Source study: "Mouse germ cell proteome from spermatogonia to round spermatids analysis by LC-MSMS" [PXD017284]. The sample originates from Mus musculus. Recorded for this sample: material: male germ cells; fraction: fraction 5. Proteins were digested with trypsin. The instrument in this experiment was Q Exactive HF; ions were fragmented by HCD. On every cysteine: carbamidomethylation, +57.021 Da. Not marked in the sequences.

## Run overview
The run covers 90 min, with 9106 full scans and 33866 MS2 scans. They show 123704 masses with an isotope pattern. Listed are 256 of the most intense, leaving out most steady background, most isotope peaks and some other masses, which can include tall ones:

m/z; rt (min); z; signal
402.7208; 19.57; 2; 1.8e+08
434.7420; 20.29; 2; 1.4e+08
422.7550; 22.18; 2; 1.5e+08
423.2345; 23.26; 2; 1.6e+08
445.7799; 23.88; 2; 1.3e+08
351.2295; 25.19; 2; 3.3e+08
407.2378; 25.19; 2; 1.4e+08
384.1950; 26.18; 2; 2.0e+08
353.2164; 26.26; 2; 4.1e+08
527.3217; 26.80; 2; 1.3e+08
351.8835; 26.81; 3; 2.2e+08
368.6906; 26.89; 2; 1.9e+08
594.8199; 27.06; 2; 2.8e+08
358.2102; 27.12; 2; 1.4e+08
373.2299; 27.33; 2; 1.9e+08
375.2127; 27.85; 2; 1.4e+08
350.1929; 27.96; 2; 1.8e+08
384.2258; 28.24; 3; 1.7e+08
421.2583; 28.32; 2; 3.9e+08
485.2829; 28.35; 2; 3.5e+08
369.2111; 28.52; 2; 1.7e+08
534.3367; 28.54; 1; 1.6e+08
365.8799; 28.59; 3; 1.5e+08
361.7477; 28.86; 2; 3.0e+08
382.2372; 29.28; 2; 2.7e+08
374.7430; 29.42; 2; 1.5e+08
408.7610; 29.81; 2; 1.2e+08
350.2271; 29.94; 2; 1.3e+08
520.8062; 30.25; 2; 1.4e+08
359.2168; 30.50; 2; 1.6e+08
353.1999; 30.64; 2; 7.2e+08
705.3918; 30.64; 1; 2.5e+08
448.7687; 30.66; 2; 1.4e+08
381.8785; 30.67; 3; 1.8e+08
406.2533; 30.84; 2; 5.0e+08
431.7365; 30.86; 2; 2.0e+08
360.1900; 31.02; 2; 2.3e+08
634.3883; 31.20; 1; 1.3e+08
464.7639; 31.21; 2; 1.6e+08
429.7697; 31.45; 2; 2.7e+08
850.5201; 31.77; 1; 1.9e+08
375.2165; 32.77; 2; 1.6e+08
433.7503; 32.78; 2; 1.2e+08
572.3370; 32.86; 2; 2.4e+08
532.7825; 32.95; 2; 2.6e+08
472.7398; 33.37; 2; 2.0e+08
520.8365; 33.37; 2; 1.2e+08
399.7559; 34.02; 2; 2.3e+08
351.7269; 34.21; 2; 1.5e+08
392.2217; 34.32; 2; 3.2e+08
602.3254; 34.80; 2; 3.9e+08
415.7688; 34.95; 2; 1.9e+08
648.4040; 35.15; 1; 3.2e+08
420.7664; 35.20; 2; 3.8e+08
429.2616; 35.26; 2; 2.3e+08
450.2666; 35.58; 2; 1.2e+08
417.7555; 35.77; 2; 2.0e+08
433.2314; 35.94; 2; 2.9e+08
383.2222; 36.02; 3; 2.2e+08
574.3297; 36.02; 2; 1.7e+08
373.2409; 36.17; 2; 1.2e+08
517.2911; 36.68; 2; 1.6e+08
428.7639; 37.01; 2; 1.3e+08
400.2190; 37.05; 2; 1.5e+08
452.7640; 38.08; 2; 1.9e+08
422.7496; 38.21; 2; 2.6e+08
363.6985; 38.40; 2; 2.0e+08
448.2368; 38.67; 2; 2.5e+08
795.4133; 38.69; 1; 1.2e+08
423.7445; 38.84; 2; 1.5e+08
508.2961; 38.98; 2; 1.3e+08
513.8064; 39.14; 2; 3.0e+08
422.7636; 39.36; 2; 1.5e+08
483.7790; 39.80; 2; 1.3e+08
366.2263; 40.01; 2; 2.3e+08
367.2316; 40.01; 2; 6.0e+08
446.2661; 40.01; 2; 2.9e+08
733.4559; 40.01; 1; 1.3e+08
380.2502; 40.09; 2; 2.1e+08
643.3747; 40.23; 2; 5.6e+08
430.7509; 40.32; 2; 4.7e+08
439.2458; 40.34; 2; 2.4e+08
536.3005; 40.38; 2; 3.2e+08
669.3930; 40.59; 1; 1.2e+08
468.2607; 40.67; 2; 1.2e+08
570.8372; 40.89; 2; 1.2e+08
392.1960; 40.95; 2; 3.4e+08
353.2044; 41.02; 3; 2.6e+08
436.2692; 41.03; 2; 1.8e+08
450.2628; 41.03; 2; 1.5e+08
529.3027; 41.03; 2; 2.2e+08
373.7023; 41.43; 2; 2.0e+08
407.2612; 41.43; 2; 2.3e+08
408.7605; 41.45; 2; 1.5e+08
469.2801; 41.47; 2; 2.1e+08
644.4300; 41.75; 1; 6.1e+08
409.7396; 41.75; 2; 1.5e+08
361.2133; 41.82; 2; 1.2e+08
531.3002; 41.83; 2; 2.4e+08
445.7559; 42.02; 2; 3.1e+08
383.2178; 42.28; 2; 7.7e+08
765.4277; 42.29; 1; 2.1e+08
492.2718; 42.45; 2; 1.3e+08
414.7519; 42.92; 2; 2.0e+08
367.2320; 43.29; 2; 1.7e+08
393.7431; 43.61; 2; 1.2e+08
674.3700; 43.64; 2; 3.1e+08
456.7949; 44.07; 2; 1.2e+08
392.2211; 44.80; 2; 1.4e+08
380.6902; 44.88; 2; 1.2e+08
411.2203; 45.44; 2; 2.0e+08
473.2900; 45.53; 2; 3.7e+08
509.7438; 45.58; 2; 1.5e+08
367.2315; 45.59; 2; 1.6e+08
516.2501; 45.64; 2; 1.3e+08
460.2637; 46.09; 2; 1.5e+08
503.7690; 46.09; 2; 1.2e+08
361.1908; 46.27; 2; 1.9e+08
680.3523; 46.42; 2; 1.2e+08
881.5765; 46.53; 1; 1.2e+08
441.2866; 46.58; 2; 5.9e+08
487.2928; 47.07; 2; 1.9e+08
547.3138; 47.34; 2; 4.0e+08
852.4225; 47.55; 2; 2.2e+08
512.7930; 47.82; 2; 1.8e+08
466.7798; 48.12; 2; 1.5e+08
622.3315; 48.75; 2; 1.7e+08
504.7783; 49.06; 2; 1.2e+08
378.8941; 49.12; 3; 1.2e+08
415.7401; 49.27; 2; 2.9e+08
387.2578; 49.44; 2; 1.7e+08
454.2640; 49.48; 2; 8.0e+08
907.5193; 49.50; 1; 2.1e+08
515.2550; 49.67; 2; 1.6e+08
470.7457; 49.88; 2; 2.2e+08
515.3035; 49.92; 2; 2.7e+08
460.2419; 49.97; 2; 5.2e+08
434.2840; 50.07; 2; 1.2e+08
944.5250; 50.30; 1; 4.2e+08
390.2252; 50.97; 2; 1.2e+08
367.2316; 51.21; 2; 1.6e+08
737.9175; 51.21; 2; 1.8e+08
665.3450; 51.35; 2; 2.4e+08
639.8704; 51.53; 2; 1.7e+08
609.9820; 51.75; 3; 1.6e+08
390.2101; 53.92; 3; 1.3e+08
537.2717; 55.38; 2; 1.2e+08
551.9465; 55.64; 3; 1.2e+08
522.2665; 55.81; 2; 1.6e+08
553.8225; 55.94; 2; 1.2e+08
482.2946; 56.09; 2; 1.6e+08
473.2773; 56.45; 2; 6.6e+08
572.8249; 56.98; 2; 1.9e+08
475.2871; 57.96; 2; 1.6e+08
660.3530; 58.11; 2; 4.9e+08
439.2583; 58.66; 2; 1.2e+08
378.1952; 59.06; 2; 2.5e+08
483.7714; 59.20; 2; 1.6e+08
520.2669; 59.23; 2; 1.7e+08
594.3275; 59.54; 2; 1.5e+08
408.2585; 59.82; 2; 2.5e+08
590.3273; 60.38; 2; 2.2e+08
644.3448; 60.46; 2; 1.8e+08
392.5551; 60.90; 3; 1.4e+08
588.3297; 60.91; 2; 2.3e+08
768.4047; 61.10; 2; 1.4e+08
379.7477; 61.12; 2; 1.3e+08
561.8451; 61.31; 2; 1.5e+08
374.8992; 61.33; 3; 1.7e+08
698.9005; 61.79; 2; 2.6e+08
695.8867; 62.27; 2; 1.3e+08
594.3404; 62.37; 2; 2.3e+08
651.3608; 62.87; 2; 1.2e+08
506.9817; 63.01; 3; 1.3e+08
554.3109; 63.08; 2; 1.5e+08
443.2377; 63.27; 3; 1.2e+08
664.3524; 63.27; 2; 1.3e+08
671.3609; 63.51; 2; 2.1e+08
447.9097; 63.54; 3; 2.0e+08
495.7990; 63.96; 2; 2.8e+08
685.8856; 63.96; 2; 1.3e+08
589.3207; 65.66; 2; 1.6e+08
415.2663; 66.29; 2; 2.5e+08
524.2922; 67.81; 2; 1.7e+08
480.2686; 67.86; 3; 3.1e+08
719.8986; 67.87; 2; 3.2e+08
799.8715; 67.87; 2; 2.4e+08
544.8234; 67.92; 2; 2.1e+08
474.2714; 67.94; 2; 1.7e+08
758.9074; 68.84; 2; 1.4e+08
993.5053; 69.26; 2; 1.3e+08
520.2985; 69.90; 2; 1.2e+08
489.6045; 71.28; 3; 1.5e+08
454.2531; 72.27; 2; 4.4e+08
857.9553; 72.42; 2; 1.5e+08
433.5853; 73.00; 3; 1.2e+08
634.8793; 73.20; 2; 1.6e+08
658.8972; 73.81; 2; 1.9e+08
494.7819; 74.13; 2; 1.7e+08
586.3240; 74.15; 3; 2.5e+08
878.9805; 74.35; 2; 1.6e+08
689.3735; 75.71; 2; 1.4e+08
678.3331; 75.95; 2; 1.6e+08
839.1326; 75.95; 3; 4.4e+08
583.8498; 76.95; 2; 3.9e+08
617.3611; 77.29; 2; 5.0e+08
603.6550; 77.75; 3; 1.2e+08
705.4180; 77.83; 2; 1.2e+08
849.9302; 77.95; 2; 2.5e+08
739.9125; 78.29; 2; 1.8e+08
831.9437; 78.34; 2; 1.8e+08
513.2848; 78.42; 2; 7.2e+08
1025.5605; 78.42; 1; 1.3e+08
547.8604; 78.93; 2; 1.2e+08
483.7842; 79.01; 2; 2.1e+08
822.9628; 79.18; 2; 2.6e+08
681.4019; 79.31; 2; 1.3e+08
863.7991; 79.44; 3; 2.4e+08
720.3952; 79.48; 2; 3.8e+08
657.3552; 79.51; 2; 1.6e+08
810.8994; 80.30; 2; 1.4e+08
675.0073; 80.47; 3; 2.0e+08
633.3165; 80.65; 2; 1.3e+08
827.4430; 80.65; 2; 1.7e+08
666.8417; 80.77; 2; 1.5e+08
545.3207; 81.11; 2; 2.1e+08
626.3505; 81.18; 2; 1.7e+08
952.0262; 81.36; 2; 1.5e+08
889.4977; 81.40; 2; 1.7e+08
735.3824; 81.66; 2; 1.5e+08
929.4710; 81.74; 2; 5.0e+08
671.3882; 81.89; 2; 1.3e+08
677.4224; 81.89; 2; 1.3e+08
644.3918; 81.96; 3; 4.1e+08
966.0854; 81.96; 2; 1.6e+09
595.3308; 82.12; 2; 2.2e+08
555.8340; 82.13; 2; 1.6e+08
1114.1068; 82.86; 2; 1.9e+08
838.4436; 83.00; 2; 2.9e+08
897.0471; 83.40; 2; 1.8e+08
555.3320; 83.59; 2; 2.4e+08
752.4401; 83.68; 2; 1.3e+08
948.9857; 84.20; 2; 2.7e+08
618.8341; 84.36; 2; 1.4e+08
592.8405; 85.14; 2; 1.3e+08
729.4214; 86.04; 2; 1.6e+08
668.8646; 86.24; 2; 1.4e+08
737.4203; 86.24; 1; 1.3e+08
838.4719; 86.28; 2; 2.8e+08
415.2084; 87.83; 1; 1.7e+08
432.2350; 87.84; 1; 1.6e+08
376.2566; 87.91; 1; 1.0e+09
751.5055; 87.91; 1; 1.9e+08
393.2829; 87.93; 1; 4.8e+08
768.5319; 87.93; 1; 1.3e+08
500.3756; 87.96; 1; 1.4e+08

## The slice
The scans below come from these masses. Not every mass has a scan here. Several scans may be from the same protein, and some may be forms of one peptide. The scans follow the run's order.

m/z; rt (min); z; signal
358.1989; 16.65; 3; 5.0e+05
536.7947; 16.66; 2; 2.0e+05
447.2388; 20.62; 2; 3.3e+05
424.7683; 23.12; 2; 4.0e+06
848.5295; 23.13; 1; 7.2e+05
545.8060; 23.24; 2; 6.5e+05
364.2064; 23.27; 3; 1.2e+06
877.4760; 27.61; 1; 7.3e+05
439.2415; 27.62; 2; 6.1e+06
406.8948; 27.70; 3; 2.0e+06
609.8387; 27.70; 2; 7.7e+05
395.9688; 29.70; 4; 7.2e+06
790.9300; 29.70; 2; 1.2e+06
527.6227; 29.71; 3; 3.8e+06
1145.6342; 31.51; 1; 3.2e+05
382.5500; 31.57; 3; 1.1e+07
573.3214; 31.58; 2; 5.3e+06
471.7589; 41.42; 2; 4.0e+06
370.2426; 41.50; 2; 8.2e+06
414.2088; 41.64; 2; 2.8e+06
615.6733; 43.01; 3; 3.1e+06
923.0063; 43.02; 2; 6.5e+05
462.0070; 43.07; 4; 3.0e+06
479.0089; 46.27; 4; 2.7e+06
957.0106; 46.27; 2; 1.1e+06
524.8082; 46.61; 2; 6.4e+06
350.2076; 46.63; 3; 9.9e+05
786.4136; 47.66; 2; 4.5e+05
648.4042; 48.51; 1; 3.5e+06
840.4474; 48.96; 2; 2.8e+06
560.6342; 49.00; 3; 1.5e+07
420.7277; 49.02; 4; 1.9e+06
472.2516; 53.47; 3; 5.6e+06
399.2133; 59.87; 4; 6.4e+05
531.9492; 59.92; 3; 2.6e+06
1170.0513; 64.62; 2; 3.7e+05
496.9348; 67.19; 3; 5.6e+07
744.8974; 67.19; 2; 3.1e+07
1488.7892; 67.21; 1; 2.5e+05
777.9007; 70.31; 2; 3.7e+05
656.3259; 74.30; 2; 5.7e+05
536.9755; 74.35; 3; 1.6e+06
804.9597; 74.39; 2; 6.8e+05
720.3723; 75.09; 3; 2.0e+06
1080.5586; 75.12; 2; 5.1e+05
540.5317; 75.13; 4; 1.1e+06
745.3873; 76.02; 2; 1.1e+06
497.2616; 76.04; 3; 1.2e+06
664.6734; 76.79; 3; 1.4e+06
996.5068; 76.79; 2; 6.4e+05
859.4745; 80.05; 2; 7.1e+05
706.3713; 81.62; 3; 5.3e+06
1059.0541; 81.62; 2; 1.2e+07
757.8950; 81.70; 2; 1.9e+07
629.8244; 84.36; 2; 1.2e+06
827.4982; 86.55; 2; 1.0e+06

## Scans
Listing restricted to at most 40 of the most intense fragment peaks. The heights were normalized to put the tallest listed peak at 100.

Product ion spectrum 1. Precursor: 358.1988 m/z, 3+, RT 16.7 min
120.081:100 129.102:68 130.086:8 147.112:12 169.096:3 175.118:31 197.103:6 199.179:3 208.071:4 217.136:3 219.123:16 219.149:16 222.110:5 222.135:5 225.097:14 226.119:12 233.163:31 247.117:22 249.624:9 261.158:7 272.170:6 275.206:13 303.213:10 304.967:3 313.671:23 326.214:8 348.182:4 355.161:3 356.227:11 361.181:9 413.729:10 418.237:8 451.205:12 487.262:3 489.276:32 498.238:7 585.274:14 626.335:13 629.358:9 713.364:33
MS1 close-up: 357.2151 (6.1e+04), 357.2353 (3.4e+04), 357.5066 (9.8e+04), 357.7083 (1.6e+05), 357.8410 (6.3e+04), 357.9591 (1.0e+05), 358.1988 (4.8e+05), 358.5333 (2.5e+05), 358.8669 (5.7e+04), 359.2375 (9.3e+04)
Peptide: VFLSHADRK
Estimated probability: 0.99
Source protein: Cyclin-dependent kinase 8 (Cdk8, Q8R3L8)
Fragment matches:
mz,ion
120.081,imm. F
129.102,y1-H2O+
130.086,y1-NH3+
147.112,y1+
197.103,int(SH-CO)
219.149,a2+
225.097,int(SH)
233.163,int(FL-CO)
261.158,int(FL)
303.213,y2+
313.671,y5++
348.182,y6-H2O++
413.729,y7++
418.237,y3+
487.262,y8++
489.276,y4+
626.335,y5+
713.364,y6+

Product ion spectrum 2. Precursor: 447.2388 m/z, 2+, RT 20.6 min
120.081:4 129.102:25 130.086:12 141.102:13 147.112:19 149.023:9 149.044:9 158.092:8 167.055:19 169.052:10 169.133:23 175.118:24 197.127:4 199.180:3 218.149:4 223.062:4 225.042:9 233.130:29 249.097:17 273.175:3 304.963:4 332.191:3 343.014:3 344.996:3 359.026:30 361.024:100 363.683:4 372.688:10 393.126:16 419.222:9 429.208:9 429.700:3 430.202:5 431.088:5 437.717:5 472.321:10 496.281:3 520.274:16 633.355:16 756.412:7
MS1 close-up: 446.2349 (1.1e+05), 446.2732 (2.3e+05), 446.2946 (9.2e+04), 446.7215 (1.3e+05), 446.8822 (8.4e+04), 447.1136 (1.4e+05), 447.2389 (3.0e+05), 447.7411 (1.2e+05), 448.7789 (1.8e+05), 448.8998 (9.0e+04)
Peptide: M[+15.9949]LLTSNAK
Estimated probability: 0.99
Source protein: Integrator complex subunit 2 (Ints2, Q80UK8)
Fragment matches:
mz,ion
129.102,y1-H2O+
130.086,y1-NH3+
147.112,y1+
197.127,b2-CH4SO+
218.149,y2+
233.130,a2+
332.191,y3+
419.222,y4+
520.274,y5+
633.355,y6+

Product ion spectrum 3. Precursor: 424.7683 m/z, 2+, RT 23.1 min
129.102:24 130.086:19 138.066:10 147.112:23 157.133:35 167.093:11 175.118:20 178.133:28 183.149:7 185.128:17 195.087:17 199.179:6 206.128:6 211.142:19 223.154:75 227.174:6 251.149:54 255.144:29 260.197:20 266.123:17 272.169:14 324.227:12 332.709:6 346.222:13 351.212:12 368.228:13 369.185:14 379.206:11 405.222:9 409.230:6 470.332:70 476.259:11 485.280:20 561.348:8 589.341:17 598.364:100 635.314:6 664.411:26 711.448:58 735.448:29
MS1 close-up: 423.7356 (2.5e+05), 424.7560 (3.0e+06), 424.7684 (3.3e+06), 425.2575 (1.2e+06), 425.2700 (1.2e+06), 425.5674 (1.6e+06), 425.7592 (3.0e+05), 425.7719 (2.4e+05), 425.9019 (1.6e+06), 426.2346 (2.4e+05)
Peptide: LAGHPLLK
Estimated probability: 0.99
Source protein: Serum response factor-binding protein 1 (Srfbp1, Q9CZ91)
Fragment matches:
mz,ion
129.102,y1-H2O+
130.086,y1-NH3+
147.112,y1+
157.133,a2+
185.128,b2+
260.197,y2+
266.123,int(AGH)
324.227,int(PLL)
332.709,y6++
351.212,a4+
368.228,y7++
379.206,b4+
405.222,int(GHPL)
470.332,y4+
476.259,b5+
561.348,a6+
589.341,b6+
664.411,y6+
735.448,y7+

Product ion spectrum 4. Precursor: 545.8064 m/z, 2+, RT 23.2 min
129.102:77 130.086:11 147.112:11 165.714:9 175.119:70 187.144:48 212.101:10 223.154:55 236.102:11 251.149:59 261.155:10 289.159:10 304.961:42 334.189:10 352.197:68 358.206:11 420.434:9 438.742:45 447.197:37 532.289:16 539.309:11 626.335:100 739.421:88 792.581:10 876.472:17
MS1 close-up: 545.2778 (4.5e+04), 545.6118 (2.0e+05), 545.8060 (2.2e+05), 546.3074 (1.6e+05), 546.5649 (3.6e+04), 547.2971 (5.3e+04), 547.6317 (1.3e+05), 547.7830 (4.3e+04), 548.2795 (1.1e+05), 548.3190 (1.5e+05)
Peptide: TLHLSHLNR
Estimated probability: 0.99
Source protein: Cell cycle and apoptosis regulator protein 2 (Ccar2, Q8VDP4)
Fragment matches:
mz,ion
175.119,y1+
187.144,a2+
223.154,int(LH-CO)
251.149,int(LH)
289.159,y2+
334.189,b3-H2O+
352.197,b3+
438.742,y7++
539.309,y4+
626.335,y5+
739.421,y6+
876.472,y7+

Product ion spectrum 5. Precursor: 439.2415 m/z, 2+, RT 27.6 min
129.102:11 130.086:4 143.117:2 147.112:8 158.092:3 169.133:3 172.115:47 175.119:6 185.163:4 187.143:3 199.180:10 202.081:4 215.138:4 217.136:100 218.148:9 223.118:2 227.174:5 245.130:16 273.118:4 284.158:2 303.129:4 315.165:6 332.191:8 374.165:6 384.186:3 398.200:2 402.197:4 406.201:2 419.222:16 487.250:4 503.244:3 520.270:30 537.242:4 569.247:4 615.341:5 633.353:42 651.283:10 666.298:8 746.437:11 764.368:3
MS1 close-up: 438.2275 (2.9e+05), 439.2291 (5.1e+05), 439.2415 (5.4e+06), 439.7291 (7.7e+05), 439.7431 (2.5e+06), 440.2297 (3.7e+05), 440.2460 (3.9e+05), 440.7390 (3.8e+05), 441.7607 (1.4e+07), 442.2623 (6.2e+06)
Compared with scan 2, this peptide measures about 15.99 Da lighter. The peaks in common include that scan's y1+, y2+, y3+, y4+, y5+ and y6+.
Peptide: MLLTSNAK
Estimated probability: 0.99
Source protein: Integrator complex subunit 2 (Ints2, Q80UK8)
Fragment matches:
mz,ion
129.102,y1-H2O+
130.086,y1-NH3+
147.112,y1+
187.143,int(LT-CO)
202.081,int(SN)
215.138,int(LT)
217.136,a2+
218.148,y2+
245.130,b2+
273.118,int(SNA)
303.129,int(TSN)
315.165,y3-NH3+
332.191,y3+
374.165,int(TSNA)
402.197,y4-NH3+
419.222,y4+
503.244,y5-NH3+
520.270,y5+
615.341,y6-H2O+
633.353,y6+
746.437,y7+
Another precursor seems to contribute: ILNMSSGR, 2+, precursor 439.23. Ions: y1+ 175.119, b2+ 227.174, y4+ 406.201, y5+ 537.242, y6+ 651.283, y7+ 764.368

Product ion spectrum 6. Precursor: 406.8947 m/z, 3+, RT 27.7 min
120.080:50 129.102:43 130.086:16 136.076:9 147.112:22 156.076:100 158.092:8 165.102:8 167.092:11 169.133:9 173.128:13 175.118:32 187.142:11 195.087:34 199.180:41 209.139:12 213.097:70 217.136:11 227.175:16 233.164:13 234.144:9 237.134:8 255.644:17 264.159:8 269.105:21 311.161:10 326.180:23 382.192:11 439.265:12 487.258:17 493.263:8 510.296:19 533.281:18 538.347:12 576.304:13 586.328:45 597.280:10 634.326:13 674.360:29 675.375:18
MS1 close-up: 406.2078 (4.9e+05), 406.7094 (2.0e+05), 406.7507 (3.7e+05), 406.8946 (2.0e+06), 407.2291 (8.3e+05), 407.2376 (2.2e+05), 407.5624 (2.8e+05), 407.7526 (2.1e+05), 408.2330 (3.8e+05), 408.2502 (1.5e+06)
Peptide: KLMHQAALLGH
Estimated probability: 0.99
Source protein: Thioredoxin reductase 3 (Txnrd3, Q99MD6)
Fragment matches:
mz,ion
156.076,y1+
195.087,y2-H2O+
213.097,y2+
255.644,b4++
311.161,b5-NH3++
326.180,y3+
382.192,int(LMH)
439.265,y4+
493.263,b4-NH3+

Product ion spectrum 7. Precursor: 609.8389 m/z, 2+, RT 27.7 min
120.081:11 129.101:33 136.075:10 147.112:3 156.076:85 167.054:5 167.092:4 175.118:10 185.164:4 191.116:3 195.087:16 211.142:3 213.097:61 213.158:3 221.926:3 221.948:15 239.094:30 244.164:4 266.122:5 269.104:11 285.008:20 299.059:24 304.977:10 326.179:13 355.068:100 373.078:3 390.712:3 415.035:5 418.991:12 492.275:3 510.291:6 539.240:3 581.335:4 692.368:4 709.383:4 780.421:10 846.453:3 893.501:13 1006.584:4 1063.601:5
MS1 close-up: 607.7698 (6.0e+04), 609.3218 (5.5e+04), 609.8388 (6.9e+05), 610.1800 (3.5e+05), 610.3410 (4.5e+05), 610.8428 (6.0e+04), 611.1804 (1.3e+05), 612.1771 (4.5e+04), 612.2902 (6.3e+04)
The same neutral mass as scan 6, in a different charge state and at about the same time. Shared peaks include that scan's y1+, y2+ and y3+.
Peptide: KLMHQAALLGH
Estimated probability: 0.99
Source protein: Thioredoxin reductase 3 (Txnrd3, Q99MD6)
Fragment matches:
mz,ion
156.076,y1+
195.087,y2-H2O+
213.097,y2+
326.179,y3+
390.712,b7++
492.275,b4-H2O+
510.291,b4+
581.335,y6+
709.383,b6+
780.421,b7+
846.453,y8+
893.501,b8+
1006.584,b9+
1063.601,b10+

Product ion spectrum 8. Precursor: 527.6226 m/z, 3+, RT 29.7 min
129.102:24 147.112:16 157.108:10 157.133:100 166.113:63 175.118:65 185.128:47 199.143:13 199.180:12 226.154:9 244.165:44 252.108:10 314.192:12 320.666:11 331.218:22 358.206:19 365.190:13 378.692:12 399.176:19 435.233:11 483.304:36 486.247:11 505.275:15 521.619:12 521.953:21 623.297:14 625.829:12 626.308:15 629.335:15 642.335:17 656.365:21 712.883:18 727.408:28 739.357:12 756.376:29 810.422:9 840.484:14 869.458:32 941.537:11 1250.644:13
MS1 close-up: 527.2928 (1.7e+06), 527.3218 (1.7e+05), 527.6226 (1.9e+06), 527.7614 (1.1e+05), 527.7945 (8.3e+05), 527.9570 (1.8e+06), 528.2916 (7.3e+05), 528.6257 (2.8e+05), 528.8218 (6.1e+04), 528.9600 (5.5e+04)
Peptide: RLESLGALTHGDRR
Estimated probability: 0.99
Source protein: Protein strawberry notch homolog 2 (Sbno2, Q7TNB8)
Fragment matches:
mz,ion
157.108,y1-H2O+
166.113,y2++
175.118,y1+
314.192,y2-NH3+
320.666,y5++
331.218,y2+
521.619,prec-H2O+++
521.953,prec-NH3+++
623.297,y5-NH3+
625.829,b12++
656.365,b6+
712.883,y13++
727.408,b7+
840.484,b8+
941.537,b9+
1250.644,b12+

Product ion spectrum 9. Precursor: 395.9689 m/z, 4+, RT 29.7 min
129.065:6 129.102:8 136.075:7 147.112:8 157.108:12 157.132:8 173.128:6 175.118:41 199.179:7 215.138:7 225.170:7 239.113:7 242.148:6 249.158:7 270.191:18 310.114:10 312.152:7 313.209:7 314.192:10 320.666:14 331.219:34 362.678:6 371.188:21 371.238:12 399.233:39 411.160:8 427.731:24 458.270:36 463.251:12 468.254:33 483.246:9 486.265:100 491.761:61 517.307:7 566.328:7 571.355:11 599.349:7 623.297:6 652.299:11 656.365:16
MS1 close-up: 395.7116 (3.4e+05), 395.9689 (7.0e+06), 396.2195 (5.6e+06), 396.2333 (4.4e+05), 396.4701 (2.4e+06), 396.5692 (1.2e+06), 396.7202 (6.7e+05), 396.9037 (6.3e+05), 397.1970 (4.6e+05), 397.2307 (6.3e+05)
The same neutral mass as scan 8, in a different charge state and at about the same time. Recurring here: scan 8's b6+, y1+, y2+ and y5++.
Peptide: RLESLGALTHGDRR
Estimated probability: 0.99
Source protein: Protein strawberry notch homolog 2 (Sbno2, Q7TNB8)
Fragment matches:
mz,ion
129.065,int(GA)
157.108,y1-H2O+
175.118,y1+
215.138,int(LT)
239.113,int(TH)
242.148,int(LGA)
270.191,b2+
310.114,int(HGD)
312.152,y5-NH3++
313.209,y2-H2O+
314.192,y2-NH3+
320.666,y5++
331.219,y2+
362.678,y6-NH3++
371.188,y6++
371.238,a3+
399.233,b3+
411.160,int(THGD)
427.731,y7++
458.270,a4+
463.251,y8++
468.254,b4-H2O+
483.246,y9-NH3++
486.265,b4+
491.761,y9++
571.355,a5+
599.349,b5+
623.297,y5-NH3+
656.365,b6+

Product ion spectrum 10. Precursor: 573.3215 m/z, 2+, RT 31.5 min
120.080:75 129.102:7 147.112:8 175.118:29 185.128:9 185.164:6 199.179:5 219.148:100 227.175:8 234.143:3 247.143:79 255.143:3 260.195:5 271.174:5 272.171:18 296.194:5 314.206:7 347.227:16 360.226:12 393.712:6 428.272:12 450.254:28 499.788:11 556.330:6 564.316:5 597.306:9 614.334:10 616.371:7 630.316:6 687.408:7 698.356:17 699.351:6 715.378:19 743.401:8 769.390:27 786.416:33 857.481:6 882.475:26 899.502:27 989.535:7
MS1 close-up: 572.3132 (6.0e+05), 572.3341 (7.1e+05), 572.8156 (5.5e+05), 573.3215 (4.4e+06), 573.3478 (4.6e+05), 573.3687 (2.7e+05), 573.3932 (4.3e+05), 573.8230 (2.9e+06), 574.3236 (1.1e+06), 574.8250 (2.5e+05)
Peptide: FVIATGERPR
Estimated probability: 0.99
Source protein: Thioredoxin reductase 3 (Txnrd3, Q99MD6)
Fragment matches:
mz,ion
120.080,imm. F
175.118,y1+
185.128,int(IA)
219.148,a2+
247.143,b2+
255.143,y2-NH3+
272.171,y2+
360.226,b3+
393.712,y7++
428.272,y3+
450.254,y8++
499.788,y9++
564.316,prec-H2O++
597.306,y5-NH3+
614.334,y5+
698.356,y6-NH3+
715.378,y6+
769.390,y7-NH3+
786.416,y7+
882.475,y8-NH3+
899.502,y8+

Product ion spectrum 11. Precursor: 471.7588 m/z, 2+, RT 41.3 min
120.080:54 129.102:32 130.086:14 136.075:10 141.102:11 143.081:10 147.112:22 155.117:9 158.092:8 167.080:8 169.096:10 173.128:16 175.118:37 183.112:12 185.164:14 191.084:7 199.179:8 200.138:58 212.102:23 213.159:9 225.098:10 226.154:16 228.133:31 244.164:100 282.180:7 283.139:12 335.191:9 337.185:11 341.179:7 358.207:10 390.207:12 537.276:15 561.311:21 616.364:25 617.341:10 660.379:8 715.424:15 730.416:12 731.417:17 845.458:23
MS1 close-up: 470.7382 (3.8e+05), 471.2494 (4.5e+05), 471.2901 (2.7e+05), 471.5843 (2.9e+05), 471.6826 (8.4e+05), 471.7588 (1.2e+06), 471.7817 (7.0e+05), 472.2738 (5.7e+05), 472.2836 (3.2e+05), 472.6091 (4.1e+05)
Peptide: PNAVWTVR
Estimated probability: 0.99
Source protein: Splicing factor 3B subunit 3 (Sf3b3, Q921M3)
Fragment matches:
mz,ion
158.092,y1-NH3+
175.118,y1+
212.102,b2+
283.139,b3+
358.207,y3-NH3+
561.311,y4+
660.379,y5+
731.417,y6+
845.458,y7+

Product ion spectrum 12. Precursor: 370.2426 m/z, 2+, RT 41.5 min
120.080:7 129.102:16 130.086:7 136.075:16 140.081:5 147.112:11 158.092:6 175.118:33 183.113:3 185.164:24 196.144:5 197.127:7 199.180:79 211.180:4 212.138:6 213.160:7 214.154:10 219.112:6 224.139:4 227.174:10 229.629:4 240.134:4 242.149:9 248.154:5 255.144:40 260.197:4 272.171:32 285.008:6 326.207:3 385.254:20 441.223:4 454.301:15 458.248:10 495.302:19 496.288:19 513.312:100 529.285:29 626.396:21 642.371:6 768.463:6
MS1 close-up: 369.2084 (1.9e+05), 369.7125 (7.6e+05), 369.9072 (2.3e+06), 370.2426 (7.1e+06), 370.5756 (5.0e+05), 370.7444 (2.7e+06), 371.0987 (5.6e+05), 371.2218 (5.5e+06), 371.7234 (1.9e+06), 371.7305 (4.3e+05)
Peptide: unknown

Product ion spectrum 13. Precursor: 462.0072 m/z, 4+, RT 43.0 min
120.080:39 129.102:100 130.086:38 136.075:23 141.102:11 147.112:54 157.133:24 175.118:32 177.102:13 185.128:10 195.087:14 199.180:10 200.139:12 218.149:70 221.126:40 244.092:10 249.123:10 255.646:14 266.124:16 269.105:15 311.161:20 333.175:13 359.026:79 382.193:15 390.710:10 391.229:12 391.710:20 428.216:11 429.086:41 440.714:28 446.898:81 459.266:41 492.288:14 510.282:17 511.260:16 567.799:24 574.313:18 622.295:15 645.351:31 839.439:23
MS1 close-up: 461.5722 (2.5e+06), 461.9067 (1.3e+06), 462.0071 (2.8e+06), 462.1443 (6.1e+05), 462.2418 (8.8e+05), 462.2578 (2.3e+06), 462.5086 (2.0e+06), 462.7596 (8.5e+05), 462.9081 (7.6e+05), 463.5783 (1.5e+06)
Relative to scan 7, the neutral mass is about 626.34 Da heavier. Shared peaks include scan 7's b4+ and b7++. Shifted by that mass: scan 7's y2+ to 839.439 (y8+ here).
Peptide: KLMHQAALLGHALQDAK
Estimated probability: 0.99
Source protein: Thioredoxin reductase 3 (Txnrd3, Q99MD6)
Fragment matches:
mz,ion
129.102,y1-H2O+
130.086,y1-NH3+
147.112,y1+
200.139,y2-H2O+
218.149,y2+
255.646,b4++
266.124,int(GHA)
311.161,b5-NH3++
333.175,y3+
382.193,b7-NH3++
390.710,b7++
391.710,y7++
510.282,b4+
574.313,y5+
645.351,y6+
839.439,y8+

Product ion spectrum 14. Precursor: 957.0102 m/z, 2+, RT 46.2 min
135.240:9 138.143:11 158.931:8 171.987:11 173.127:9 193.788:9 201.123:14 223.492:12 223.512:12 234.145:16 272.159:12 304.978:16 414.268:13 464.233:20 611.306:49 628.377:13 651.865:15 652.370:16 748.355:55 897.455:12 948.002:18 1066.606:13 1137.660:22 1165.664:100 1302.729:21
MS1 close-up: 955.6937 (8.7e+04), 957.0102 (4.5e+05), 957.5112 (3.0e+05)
Peptide: SIAVTRPNNLVHFTESK
Estimated probability: 0.99
Source protein: E3 ubiquitin-protein ligase UBR4 (Ubr4, A2AN08)
Fragment matches:
mz,ion
173.127,a2+
201.123,b2+
234.145,y2+
272.159,b3+
464.233,y4+
611.306,y5+
628.377,b6+
651.865,b12++
652.370,b12++ iso1
748.355,y6+
948.002,prec-H2O++
1066.606,b10+
1165.664,b11+
1302.729,b12+

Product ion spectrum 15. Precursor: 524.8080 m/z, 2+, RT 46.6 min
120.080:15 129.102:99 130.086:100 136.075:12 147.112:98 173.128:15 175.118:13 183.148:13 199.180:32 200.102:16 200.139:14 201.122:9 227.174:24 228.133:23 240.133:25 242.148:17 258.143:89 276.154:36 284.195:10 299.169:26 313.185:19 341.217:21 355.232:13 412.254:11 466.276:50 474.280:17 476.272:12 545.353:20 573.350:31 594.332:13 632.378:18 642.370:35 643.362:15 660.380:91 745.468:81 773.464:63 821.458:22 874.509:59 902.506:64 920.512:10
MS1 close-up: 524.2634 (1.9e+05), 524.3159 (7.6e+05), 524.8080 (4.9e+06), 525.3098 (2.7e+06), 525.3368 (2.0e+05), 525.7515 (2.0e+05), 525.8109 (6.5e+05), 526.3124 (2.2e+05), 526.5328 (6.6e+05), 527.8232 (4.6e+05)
Peptide: RLFGVSLEK
Estimated probability: 0.99
Source protein: Thioredoxin reductase 3 (Txnrd3, Q99MD6)
Fragment matches:
mz,ion
120.080,imm. F
129.102,y1-H2O+
130.086,y1-NH3+
147.112,y1+
173.128,int(SL-CO)
201.122,int(SL)
258.143,y2-H2O+
276.154,y2+
474.280,b4+
476.272,y4+
545.353,a5+
573.350,b5+
642.370,b6-H2O+
660.380,b6+
745.468,a7+
773.464,b7+
874.509,a8+
902.506,b8+

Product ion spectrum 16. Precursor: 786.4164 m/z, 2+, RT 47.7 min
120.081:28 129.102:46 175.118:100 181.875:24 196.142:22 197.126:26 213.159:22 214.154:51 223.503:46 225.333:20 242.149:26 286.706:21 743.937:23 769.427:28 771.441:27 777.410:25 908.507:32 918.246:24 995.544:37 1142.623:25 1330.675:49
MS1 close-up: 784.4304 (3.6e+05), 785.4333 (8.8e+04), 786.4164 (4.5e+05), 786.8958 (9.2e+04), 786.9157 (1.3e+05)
Peptide: QLSTFSHQLLQNR
Estimated probability: 0.99
Source protein: Dual serine/threonine and tyrosine protein kinase (Dstyk, Q6XUX1)
Fragment matches:
mz,ion
120.081,imm. F
175.118,y1+
214.154,a2+
242.149,b2+
771.441,y6+
777.410,prec-H2O++
908.507,y7+
995.544,y8+
1142.623,y9+
1330.675,y11+

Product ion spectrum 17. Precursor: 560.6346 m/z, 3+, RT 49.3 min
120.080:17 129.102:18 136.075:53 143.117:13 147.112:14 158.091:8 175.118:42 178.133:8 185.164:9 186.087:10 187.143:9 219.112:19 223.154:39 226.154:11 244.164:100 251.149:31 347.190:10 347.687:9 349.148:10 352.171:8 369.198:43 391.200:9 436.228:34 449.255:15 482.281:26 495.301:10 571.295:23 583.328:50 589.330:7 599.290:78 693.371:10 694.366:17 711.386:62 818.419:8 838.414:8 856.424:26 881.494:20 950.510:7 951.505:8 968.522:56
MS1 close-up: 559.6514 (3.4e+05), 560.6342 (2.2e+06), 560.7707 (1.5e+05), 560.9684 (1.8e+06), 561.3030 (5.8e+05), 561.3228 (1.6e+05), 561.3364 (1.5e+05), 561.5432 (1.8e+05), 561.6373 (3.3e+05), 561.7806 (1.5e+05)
Peptide: HIANYISGIQTIGHR
Estimated probability: 0.99
Source protein: Splicing factor 3B subunit 3 (Sf3b3, Q921M3)
Fragment matches:
mz,ion
136.075,imm. Y
158.091,y1-NH3+
175.118,y1+
186.087,int(AN)
223.154,a2+
251.149,b2+
347.190,y6-H2O++
347.687,b6-H2O++
349.148,int(ANY)
352.171,y3-NH3+
369.198,y3+
391.200,b7-H2O++
436.228,b4+
482.281,y4+
571.295,a5+
583.328,y5+
599.290,b5+
693.371,y6-H2O+
694.366,b6-H2O+
711.386,y6+
838.414,b8-H2O+
856.424,b8+
881.494,y8+
950.510,y9-H2O+
951.505,b9-H2O+
968.522,y9+

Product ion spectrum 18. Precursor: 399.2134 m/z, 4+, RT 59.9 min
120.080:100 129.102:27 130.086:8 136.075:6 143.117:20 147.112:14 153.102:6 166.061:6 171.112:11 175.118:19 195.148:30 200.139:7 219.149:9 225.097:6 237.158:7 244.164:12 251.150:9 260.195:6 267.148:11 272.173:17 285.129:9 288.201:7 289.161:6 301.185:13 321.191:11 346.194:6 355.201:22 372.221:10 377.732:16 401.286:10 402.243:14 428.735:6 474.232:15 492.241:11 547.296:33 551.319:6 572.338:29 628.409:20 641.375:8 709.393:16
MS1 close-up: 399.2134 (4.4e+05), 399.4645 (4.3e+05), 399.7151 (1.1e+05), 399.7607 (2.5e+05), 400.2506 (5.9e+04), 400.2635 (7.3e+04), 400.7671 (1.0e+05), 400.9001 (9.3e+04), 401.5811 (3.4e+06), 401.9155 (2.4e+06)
Peptide: KFESVFFHSLAGPK
Estimated probability: 0.99
Source protein: Serum response factor-binding protein 1 (Srfbp1, Q9CZ91)
Fragment matches:
mz,ion
120.080,imm. F
129.102,y1-H2O+
130.086,y1-NH3+
147.112,y1+
225.097,int(HS)
244.164,y2+
301.185,y3+
346.194,y7-H2O++
355.201,y7++
372.221,y4+
428.735,y8++
474.232,b4-H2O+
492.241,b4+
572.338,y6+
709.393,y7+

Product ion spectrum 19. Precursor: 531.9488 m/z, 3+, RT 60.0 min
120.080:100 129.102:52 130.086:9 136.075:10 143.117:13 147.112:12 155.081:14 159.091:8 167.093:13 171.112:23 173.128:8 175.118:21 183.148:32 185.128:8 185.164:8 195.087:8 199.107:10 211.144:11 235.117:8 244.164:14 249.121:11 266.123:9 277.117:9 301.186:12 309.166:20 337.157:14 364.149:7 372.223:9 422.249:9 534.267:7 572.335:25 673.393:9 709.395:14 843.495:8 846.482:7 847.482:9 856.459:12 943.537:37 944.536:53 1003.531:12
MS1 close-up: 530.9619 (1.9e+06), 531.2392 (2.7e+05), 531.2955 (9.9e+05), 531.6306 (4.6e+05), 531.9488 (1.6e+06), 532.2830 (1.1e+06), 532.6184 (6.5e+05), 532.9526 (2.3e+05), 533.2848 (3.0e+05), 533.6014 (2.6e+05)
The same neutral mass as scan 18, at another charge and at about the same time. Shared peaks include that scan's y1+, y2+, y3+, y4+, y6+ and y7+.
Peptide: KFESVFFHSLAGPK
Estimated probability: 0.99
Source protein: Serum response factor-binding protein 1 (Srfbp1, Q9CZ91)
Fragment matches:
mz,ion
120.080,imm. F
129.102,y1-H2O+
130.086,y1-NH3+
147.112,y1+
244.164,y2+
301.186,y3+
364.149,int(FES)
372.223,y4+
572.335,y6+
709.395,y7+
856.459,y8+
1003.531,y9+

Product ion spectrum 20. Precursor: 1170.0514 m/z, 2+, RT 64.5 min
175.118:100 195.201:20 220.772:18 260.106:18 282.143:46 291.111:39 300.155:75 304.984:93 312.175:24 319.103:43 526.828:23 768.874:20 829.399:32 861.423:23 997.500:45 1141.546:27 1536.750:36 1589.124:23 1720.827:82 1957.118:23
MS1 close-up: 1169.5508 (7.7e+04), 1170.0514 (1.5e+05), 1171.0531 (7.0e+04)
Peptide: none found

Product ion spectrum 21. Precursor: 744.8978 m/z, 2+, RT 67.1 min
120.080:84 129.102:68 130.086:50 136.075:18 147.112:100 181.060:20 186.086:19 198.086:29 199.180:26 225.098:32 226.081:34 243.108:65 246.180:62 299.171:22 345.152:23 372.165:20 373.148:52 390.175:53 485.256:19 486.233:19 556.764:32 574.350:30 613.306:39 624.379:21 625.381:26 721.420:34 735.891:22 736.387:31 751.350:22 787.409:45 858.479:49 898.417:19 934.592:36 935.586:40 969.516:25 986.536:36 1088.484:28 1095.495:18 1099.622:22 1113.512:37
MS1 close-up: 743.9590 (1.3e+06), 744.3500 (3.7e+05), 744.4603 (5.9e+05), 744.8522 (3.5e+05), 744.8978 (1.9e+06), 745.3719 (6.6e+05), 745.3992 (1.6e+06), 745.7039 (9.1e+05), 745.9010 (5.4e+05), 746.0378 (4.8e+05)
Peptide: QNFIQHFSQIVK
Estimated probability: 0.99
Source protein: Farnesyl pyrophosphate synthase (Fdps, Q920E5)
Fragment matches:
mz,ion
120.080,imm. F
129.102,y1-H2O+
130.086,y1-NH3+
147.112,y1+
225.098,b2-H2O+
226.081,b2-NH3+
243.108,b2+
246.180,y2+
372.165,b3-H2O+
373.148,b3-NH3+
390.175,b3+
486.233,b4-NH3+
556.764,b9-H2O++
574.350,y5+
613.306,b5-H2O+
721.420,y6+
735.891,prec-H2O++
736.387,prec-NH3++
751.350,b6-NH3+
858.479,y7+
898.417,b7-NH3+
969.516,y8-NH3+
986.536,y8+
1099.622,y9+
1113.512,b9-NH3+

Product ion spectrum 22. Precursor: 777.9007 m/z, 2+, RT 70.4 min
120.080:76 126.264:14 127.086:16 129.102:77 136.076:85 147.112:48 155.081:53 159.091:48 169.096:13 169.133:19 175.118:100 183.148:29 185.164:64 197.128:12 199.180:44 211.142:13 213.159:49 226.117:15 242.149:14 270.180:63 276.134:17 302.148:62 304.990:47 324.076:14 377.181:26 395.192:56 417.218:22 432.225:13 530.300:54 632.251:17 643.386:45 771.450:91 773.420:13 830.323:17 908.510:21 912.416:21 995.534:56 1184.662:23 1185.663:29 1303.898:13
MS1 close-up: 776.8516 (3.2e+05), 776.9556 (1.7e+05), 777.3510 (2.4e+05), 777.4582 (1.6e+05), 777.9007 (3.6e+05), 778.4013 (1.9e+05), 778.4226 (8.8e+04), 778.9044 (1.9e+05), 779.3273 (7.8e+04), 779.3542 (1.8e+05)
Relative to scan 16, the neutral mass is about 17.03 Da lighter. Shared peaks include scan 16's y1+, y6+, y7+ and y8+.
Peptide: [-17.0265]-QLSTFSHQLLQNR
Estimated probability: 0.99
Source protein: Dual serine/threonine and tyrosine protein kinase (Dstyk, Q6XUX1)
Fragment matches:
mz,ion
120.080,imm. F
175.118,y1+
197.128,a2+
395.192,b4-H2O+
417.218,y3+
530.300,y4+
643.386,y5+
771.450,y6+
908.510,y7+
912.416,b8+
995.534,y8+

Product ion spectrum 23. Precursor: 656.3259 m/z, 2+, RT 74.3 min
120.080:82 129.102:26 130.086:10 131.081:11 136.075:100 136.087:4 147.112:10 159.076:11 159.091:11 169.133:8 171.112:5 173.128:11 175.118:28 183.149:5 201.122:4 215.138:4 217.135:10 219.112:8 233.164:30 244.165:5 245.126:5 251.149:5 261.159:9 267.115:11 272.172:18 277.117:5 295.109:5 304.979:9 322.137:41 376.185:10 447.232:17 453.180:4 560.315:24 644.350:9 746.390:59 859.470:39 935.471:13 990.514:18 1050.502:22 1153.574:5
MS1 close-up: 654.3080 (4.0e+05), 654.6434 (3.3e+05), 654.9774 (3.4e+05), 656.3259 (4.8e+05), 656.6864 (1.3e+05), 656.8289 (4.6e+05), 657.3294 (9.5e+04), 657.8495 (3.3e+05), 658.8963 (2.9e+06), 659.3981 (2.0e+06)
Peptide: SAYMLWLNASR
Estimated probability: 0.99
Source protein: FACT complex subunit SSRP1 (Ssrp1, Q08943)
Fragment matches:
mz,ion
131.081,a2+
136.075,imm. Y
159.076,b2+
159.091,imm. W
175.118,y1+
245.126,y2-NH3+
267.115,int(YM-CO)
295.109,int(YM)
322.137,b3+
447.232,y4+
453.180,b4+
560.315,y5+
746.390,y6+
859.470,y7+
990.514,y8+
1050.502,b9+
1153.574,y9+

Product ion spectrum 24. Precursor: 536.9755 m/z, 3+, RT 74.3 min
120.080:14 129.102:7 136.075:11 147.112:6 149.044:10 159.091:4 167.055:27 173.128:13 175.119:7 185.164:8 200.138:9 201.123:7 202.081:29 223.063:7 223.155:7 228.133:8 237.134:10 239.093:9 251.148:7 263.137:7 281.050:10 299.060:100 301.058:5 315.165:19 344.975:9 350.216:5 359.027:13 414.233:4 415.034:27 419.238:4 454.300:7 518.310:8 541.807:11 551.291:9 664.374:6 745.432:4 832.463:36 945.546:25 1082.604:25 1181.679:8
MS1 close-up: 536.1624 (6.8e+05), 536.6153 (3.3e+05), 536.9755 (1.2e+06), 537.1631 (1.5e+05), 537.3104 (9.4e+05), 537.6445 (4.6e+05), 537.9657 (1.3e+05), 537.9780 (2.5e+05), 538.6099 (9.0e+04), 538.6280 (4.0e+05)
Peptide: ISNIVHISNLVRPF
Estimated probability: 0.99
Source protein: Apoptotic chromatin condensation inducer in the nucleus (Acin1, Q9JIX8)
Fragment matches:
mz,ion
120.080,imm. F
173.128,a2+
201.123,b2+
263.137,y2+
315.165,b3+
350.216,int(IVH)
414.233,int(SNIV)
419.238,y3+
518.310,y4+
541.807,y9++
664.374,b6+
745.432,y6+
832.463,y7+
945.546,y8+
1082.604,y9+
1181.679,y10+

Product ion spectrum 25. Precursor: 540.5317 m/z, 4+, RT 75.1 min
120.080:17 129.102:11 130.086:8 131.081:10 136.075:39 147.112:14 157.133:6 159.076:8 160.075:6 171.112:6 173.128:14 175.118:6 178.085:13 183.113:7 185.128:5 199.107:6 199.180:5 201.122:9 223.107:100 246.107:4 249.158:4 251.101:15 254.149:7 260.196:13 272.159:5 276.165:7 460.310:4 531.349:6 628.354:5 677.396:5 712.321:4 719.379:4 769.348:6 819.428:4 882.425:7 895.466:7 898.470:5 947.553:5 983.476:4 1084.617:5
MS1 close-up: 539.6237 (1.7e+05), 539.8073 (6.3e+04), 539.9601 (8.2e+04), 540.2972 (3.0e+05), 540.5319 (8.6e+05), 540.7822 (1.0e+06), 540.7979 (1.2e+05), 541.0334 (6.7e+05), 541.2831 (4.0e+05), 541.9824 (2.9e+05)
Peptide: SYLSASLSEHHMATLASIIK
Estimated probability: 0.99
Source protein: E3 ubiquitin-protein ligase UBR4 (Ubr4, A2AN08)
Fragment matches:
mz,ion
129.102,y1-H2O+
130.086,y1-NH3+
131.081,int(SA-CO)
136.075,imm. Y
147.112,y1+
157.133,int(LA-CO)
159.076,int(SA)
173.128,int(LS-CO)
183.113,int(LS-H2O)
185.128,int(LA)
201.122,int(LS)
223.107,a2+
246.107,int(SAS)
251.101,b2+
254.149,int(LSA-H2O)
260.196,y2+
272.159,int(LSA)
460.310,y4+
531.349,y5+
719.379,y13++
819.428,y15++
898.470,y17++
947.553,y9+
1084.617,y10+

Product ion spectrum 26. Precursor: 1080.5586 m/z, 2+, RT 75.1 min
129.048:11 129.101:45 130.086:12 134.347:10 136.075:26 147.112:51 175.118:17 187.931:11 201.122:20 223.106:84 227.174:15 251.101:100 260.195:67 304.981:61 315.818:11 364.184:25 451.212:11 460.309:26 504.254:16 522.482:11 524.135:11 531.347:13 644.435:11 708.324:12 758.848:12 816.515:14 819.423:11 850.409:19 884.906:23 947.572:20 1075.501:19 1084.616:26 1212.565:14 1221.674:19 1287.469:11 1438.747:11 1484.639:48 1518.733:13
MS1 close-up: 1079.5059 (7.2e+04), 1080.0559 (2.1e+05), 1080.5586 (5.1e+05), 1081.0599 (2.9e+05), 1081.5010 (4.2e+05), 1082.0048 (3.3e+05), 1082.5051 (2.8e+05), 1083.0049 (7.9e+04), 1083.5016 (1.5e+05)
Peptide: SYLSASLSEHHMATLASIIK picked at isotope +1
Estimated probability: 0.99
Source protein: E3 ubiquitin-protein ligase UBR4 (Ubr4, A2AN08)
Fragment matches:
mz,ion
129.101,y1-H2O+
130.086,y1-NH3+
136.075,imm. Y
147.112,y1+
201.122,int(LS)
223.106,a2+
227.174,int(II)
251.101,b2+
260.195,y2+
364.184,b3+
451.212,b4+
460.309,y4+
531.347,y5+
644.435,y6+
816.515,y8+
819.423,y15++
850.409,b16++
884.906,b17-H2O++
1075.501,b10+
1084.616,y10+
1212.565,b11+
1221.674,y11+

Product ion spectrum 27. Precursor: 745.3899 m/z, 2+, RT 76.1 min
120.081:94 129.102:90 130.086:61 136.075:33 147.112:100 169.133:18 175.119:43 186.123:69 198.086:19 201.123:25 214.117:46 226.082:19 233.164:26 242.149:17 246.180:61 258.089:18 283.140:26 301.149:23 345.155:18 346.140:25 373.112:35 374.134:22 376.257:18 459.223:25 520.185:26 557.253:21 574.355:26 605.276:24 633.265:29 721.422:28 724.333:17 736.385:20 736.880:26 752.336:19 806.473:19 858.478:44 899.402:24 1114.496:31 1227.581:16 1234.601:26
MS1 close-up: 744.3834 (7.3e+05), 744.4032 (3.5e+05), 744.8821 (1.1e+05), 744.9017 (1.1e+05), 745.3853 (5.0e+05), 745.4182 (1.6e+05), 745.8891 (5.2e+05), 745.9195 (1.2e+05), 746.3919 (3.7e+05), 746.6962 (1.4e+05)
Compared with scan 21, this peptide measures about 0.98 Da heavier. Shared peaks include that scan's y1+, y2+, y5+, y6+ and y7+.
Peptide: QN[+0.9840]FIQHFSQIVK
Estimated probability: 0.90
Source protein: Farnesyl pyrophosphate synthase (Fdps, Q920E5)
Fragment matches:
mz,ion
120.081,imm. F
129.102,y1-H2O+
130.086,y1-NH3+
147.112,y1+
226.082,b2-H2O+
242.149,int(IQ)
246.180,y2+
374.134,b3-NH3+
557.253,b9-H2O++
574.355,y5+
721.422,y6+
736.385,prec-H2O++
736.880,prec-NH3++
752.336,b6-NH3+
858.478,y7+
899.402,b7-NH3+
1114.496,b9-NH3+
1227.581,b10-NH3+

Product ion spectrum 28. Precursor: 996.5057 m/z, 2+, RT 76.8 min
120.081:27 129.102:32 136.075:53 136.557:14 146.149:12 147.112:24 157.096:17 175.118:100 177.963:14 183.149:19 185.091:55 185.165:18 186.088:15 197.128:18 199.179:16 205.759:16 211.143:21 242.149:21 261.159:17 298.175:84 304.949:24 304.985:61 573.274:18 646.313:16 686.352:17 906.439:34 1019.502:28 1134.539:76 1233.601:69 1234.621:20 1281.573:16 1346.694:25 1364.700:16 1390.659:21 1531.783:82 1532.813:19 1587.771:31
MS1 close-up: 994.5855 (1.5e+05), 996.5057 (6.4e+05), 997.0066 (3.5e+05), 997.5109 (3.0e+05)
Peptide: SPLYGQLVDLGYLSSSHR
Estimated probability: 0.99
Source protein: Dual serine/threonine and tyrosine protein kinase (Dstyk, Q6XUX1)
Fragment matches:
mz,ion
136.075,imm. Y
157.096,a2+
175.118,y1+
183.149,int(PL-CO)
185.091,b2+
186.088,int(GQ)
211.143,int(PL)
242.149,int(QL)
298.175,b3+
573.274,y5+
646.313,b6+
686.352,y6+
906.439,y8+
1134.539,y10+
1233.601,y11+
1346.694,y12+
1531.783,y14+

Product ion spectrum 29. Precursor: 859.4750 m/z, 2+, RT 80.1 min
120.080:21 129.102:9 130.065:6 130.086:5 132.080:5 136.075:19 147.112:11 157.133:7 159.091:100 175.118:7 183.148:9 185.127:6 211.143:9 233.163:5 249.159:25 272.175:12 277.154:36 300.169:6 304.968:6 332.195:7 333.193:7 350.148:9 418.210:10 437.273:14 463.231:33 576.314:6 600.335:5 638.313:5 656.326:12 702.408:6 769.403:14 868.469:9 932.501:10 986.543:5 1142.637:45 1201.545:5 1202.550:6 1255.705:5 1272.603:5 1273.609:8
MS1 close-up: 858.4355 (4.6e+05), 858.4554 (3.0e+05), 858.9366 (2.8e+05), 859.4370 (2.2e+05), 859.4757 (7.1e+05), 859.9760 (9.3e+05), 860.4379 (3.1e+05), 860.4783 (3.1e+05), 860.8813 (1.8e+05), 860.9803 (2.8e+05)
Peptide: IYWLPLTESQIVQK
Estimated probability: 0.90
Source protein: Apoptotic chromatin condensation inducer in the nucleus (Acin1, Q9JIX8)
Fragment matches:
mz,ion
129.102,y1-H2O+
130.086,y1-NH3+
136.075,imm. Y
147.112,y1+
159.091,imm. W
183.148,int(LP-CO)
211.143,int(LP)
249.159,a2+
272.175,int(WL-CO)
277.154,b2+
300.169,int(WL)
350.148,int(YW)
463.231,b3+
576.314,b4+
656.326,int(PLTESQ)
702.408,y6+
932.501,y8+
1142.637,y10+

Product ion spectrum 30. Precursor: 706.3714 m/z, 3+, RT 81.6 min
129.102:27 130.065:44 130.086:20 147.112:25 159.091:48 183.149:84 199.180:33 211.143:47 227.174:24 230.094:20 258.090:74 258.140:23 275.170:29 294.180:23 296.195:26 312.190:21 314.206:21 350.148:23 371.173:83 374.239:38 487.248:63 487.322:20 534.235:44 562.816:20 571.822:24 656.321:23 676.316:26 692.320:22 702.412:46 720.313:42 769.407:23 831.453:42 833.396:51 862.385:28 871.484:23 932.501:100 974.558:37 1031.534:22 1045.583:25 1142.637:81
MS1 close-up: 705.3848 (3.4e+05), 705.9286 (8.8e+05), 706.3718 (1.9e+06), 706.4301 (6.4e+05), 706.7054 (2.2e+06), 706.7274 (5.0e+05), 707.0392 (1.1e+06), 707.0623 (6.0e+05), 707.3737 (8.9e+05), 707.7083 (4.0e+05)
Compared with scan 29, the neutral mass is about 399.16 Da heavier. Recurring here: that scan's y1+, y6+, y8+ and y10+. Shifted by that mass: that scan's b2+ to 676.316 (b6+ here), b3+ to 862.385 (b7+ here).
Peptide: AAPCIYWLPLTESQIVQK
Estimated probability: 0.99
Source protein: Apoptotic chromatin condensation inducer in the nucleus (Acin1, Q9JIX8)
Fragment matches:
mz,ion
129.102,y1-H2O+
130.086,y1-NH3+
147.112,y1+
159.091,imm. W
275.170,y2+
294.180,int(PLT-H2O)
312.190,int(PLT)
371.173,int(PCI)
374.239,y3+
487.322,y4+
534.235,int(PCIY)
562.816,y10-H2O++
571.822,y10++
656.321,int(PLTESQ)
676.316,b6+
702.412,y6+
720.313,int(PCIYW)
831.453,y7+
833.396,int(PCIYWL)
862.385,b7+
932.501,y8+
1045.583,y9+
1142.637,y10+

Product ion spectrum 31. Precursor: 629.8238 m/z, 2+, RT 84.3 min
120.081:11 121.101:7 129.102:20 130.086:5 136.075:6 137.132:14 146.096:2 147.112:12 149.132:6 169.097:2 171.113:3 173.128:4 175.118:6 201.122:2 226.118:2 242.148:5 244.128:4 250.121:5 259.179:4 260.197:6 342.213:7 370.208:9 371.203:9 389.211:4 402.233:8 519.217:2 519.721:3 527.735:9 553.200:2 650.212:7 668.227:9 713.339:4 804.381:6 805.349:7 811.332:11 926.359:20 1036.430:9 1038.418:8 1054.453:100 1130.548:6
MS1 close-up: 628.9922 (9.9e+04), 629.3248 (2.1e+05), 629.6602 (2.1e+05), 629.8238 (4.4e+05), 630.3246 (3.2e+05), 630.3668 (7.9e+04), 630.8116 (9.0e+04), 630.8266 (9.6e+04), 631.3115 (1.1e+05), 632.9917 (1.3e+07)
Peptide: KDQICPEIQK
Estimated probability: 0.60
Other candidates: other (0.40)
Source protein: HECT domain E3 ubiquitin protein ligase 4 (Hectd4, E9Q2E4), if the peptide is right
Fragment matches:
mz,ion
129.102,y1-H2O+
130.086,y1-NH3+
147.112,y1+
226.118,b2-H2O+
244.128,b2+
1130.548,y9+

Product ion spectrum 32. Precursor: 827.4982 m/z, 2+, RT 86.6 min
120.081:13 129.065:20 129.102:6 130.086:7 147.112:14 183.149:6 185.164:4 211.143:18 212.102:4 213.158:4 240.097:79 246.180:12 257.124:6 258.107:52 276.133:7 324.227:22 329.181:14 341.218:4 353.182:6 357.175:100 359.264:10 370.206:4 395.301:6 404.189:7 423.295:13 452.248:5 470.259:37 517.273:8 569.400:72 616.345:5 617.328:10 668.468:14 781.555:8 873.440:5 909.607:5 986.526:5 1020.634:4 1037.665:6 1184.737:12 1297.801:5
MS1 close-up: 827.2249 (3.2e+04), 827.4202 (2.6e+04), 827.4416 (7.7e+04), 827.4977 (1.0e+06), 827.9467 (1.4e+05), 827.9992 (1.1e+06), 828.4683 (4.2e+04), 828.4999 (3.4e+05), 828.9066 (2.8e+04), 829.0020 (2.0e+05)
Peptide: [+42.0106]-SQVLFQQLVPLLVK
Estimated probability: 0.99
Source protein: Spindle assembly abnormal protein 6 homolog (Sass6, Q80UK7)
Fragment matches:
mz,ion
120.081,imm. F
129.102,y1-H2O+
130.086,y1-NH3+
147.112,y1+
183.149,int(PL-CO)
185.164,int(VL-CO)
211.143,int(PL)
213.158,int(VL)
240.097,b2-H2O+
246.180,y2+
257.124,int(QQ)
258.107,b2+
276.133,int(FQ)
324.227,int(PLL)
329.181,a3+
341.218,int(QVL)
357.175,b3+
359.264,y3+
370.206,int(QQL)
404.189,int(FQQ)
423.295,int(LVPL)
452.248,b4-H2O+
470.259,b4+
517.273,int(LFQQ)
569.400,y5+
617.328,b5+
668.468,y6+
781.555,y7+
873.440,b7+
909.607,y8+
986.526,b8+
1020.634,y9-NH3+
1037.665,y9+
1184.737,y10+

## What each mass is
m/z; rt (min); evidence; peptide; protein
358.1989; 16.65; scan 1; VFLSHADRK; Cdk8
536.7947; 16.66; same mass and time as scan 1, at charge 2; VFLSHADRK; Cdk8
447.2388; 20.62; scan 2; M[+15.9949]LLTSNAK; Ints2
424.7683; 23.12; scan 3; LAGHPLLK; Srfbp1
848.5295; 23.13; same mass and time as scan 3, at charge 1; LAGHPLLK; Srfbp1
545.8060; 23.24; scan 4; TLHLSHLNR; Ccar2
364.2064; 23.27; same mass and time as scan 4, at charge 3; TLHLSHLNR; Ccar2
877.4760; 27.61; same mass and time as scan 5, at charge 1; MLLTSNAK; Ints2
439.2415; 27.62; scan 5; MLLTSNAK; Ints2
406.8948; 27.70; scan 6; KLMHQAALLGH; Txnrd3
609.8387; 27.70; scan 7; KLMHQAALLGH; Txnrd3
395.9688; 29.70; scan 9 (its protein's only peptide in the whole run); RLESLGALTHGDRR; Sbno2 (rests on one peptide)
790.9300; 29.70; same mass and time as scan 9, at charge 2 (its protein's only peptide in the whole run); RLESLGALTHGDRR; Sbno2 (rests on one peptide)
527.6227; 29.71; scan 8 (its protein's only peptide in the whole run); RLESLGALTHGDRR; Sbno2 (rests on one peptide)
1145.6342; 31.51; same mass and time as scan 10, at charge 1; FVIATGERPR; Txnrd3
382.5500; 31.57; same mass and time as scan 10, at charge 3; FVIATGERPR; Txnrd3
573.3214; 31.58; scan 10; FVIATGERPR; Txnrd3
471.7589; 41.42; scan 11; PNAVWTVR; Sf3b3
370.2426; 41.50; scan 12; unassigned; -
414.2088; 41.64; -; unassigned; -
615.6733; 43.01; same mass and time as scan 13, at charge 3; KLMHQAALLGHALQDAK; Txnrd3
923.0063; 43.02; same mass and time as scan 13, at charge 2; KLMHQAALLGHALQDAK; Txnrd3
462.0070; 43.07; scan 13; KLMHQAALLGHALQDAK; Txnrd3
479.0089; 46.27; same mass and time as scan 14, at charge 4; SIAVTRPNNLVHFTESK; Ubr4
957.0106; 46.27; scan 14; SIAVTRPNNLVHFTESK; Ubr4
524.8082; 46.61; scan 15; RLFGVSLEK; Txnrd3
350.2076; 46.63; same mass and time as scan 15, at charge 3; RLFGVSLEK; Txnrd3
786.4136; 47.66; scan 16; QLSTFSHQLLQNR; Dstyk
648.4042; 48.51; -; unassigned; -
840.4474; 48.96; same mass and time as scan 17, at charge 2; HIANYISGIQTIGHR; Sf3b3
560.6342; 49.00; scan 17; HIANYISGIQTIGHR; Sf3b3
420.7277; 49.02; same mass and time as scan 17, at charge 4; HIANYISGIQTIGHR; Sf3b3
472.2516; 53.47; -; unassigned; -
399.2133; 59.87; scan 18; KFESVFFHSLAGPK; Srfbp1
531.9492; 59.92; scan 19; KFESVFFHSLAGPK; Srfbp1
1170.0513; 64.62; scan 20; unassigned; -
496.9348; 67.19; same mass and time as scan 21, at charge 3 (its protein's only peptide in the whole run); QNFIQHFSQIVK; Fdps (rests on one peptide)
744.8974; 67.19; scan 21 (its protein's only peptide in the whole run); QNFIQHFSQIVK; Fdps (rests on one peptide)
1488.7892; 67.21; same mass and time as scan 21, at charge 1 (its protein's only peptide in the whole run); QNFIQHFSQIVK; Fdps (rests on one peptide)
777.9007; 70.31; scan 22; [-17.0265]-QLSTFSHQLLQNR; Dstyk
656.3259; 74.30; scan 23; SAYMLWLNASR; Ssrp1
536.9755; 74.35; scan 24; ISNIVHISNLVRPF; Acin1
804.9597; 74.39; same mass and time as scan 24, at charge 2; ISNIVHISNLVRPF; Acin1
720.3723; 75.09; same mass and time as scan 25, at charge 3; SYLSASLSEHHMATLASIIK; Ubr4
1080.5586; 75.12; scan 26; SYLSASLSEHHMATLASIIK picked at isotope +1; Ubr4
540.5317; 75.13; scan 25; SYLSASLSEHHMATLASIIK; Ubr4
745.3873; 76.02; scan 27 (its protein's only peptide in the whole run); QN[+0.9840]FIQHFSQIVK; Fdps (rests on one peptide)
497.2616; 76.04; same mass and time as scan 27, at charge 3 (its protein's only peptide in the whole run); QN[+0.9840]FIQHFSQIVK; Fdps (rests on one peptide)
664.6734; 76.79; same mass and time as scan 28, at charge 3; SPLYGQLVDLGYLSSSHR; Dstyk
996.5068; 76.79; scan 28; SPLYGQLVDLGYLSSSHR; Dstyk
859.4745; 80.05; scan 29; IYWLPLTESQIVQK; Acin1
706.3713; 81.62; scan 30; AAPCIYWLPLTESQIVQK; Acin1
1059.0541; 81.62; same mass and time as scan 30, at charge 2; AAPCIYWLPLTESQIVQK; Acin1
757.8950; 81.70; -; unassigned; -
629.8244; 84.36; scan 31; KDQICPEIQK (uncertain); Hectd4, if the peptide is right
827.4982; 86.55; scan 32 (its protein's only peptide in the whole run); [+42.0106]-SQVLFQQLVPLLVK; Sass6 (rests on one peptide)

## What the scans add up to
- Scans 3, 18 and 19: 2 peptides of Serum response factor-binding protein 1 (Srfbp1, Q9CZ91). These scans cover residues 113-120 and 351-364 of its 441 residues.
- Scans 6, 7, 10, 13 and 15: 4 peptides of Thioredoxin reductase 3 (Txnrd3, Q99MD6). These scans cover residues 221-237, 310-319 and 509-517 of its 652 residues.
- Scans 11 and 17: 2 peptides of Splicing factor 3B subunit 3 (Sf3b3, Q921M3). These scans cover residues 456-463 and 985-999 of its 1217 residues.
- Scans 14, 25 and 26: 2 peptides of E3 ubiquitin-protein ligase UBR4 (Ubr4, A2AN08). These scans cover residues 672-691 and 2577-2593 of its 5180 residues.
- Scans 16, 22 and 28: 2 peptides of Dual serine/threonine and tyrosine protein kinase (Dstyk, Q6XUX1). These scans cover residues 299-316 and 340-352 of its 927 residues.
- Scans 24, 29 and 30: 3 peptides of Apoptotic chromatin condensation inducer in the nucleus (Acin1, Q9JIX8). These scans cover residues 1009-1022 and 1219-1236 of its 1338 residues.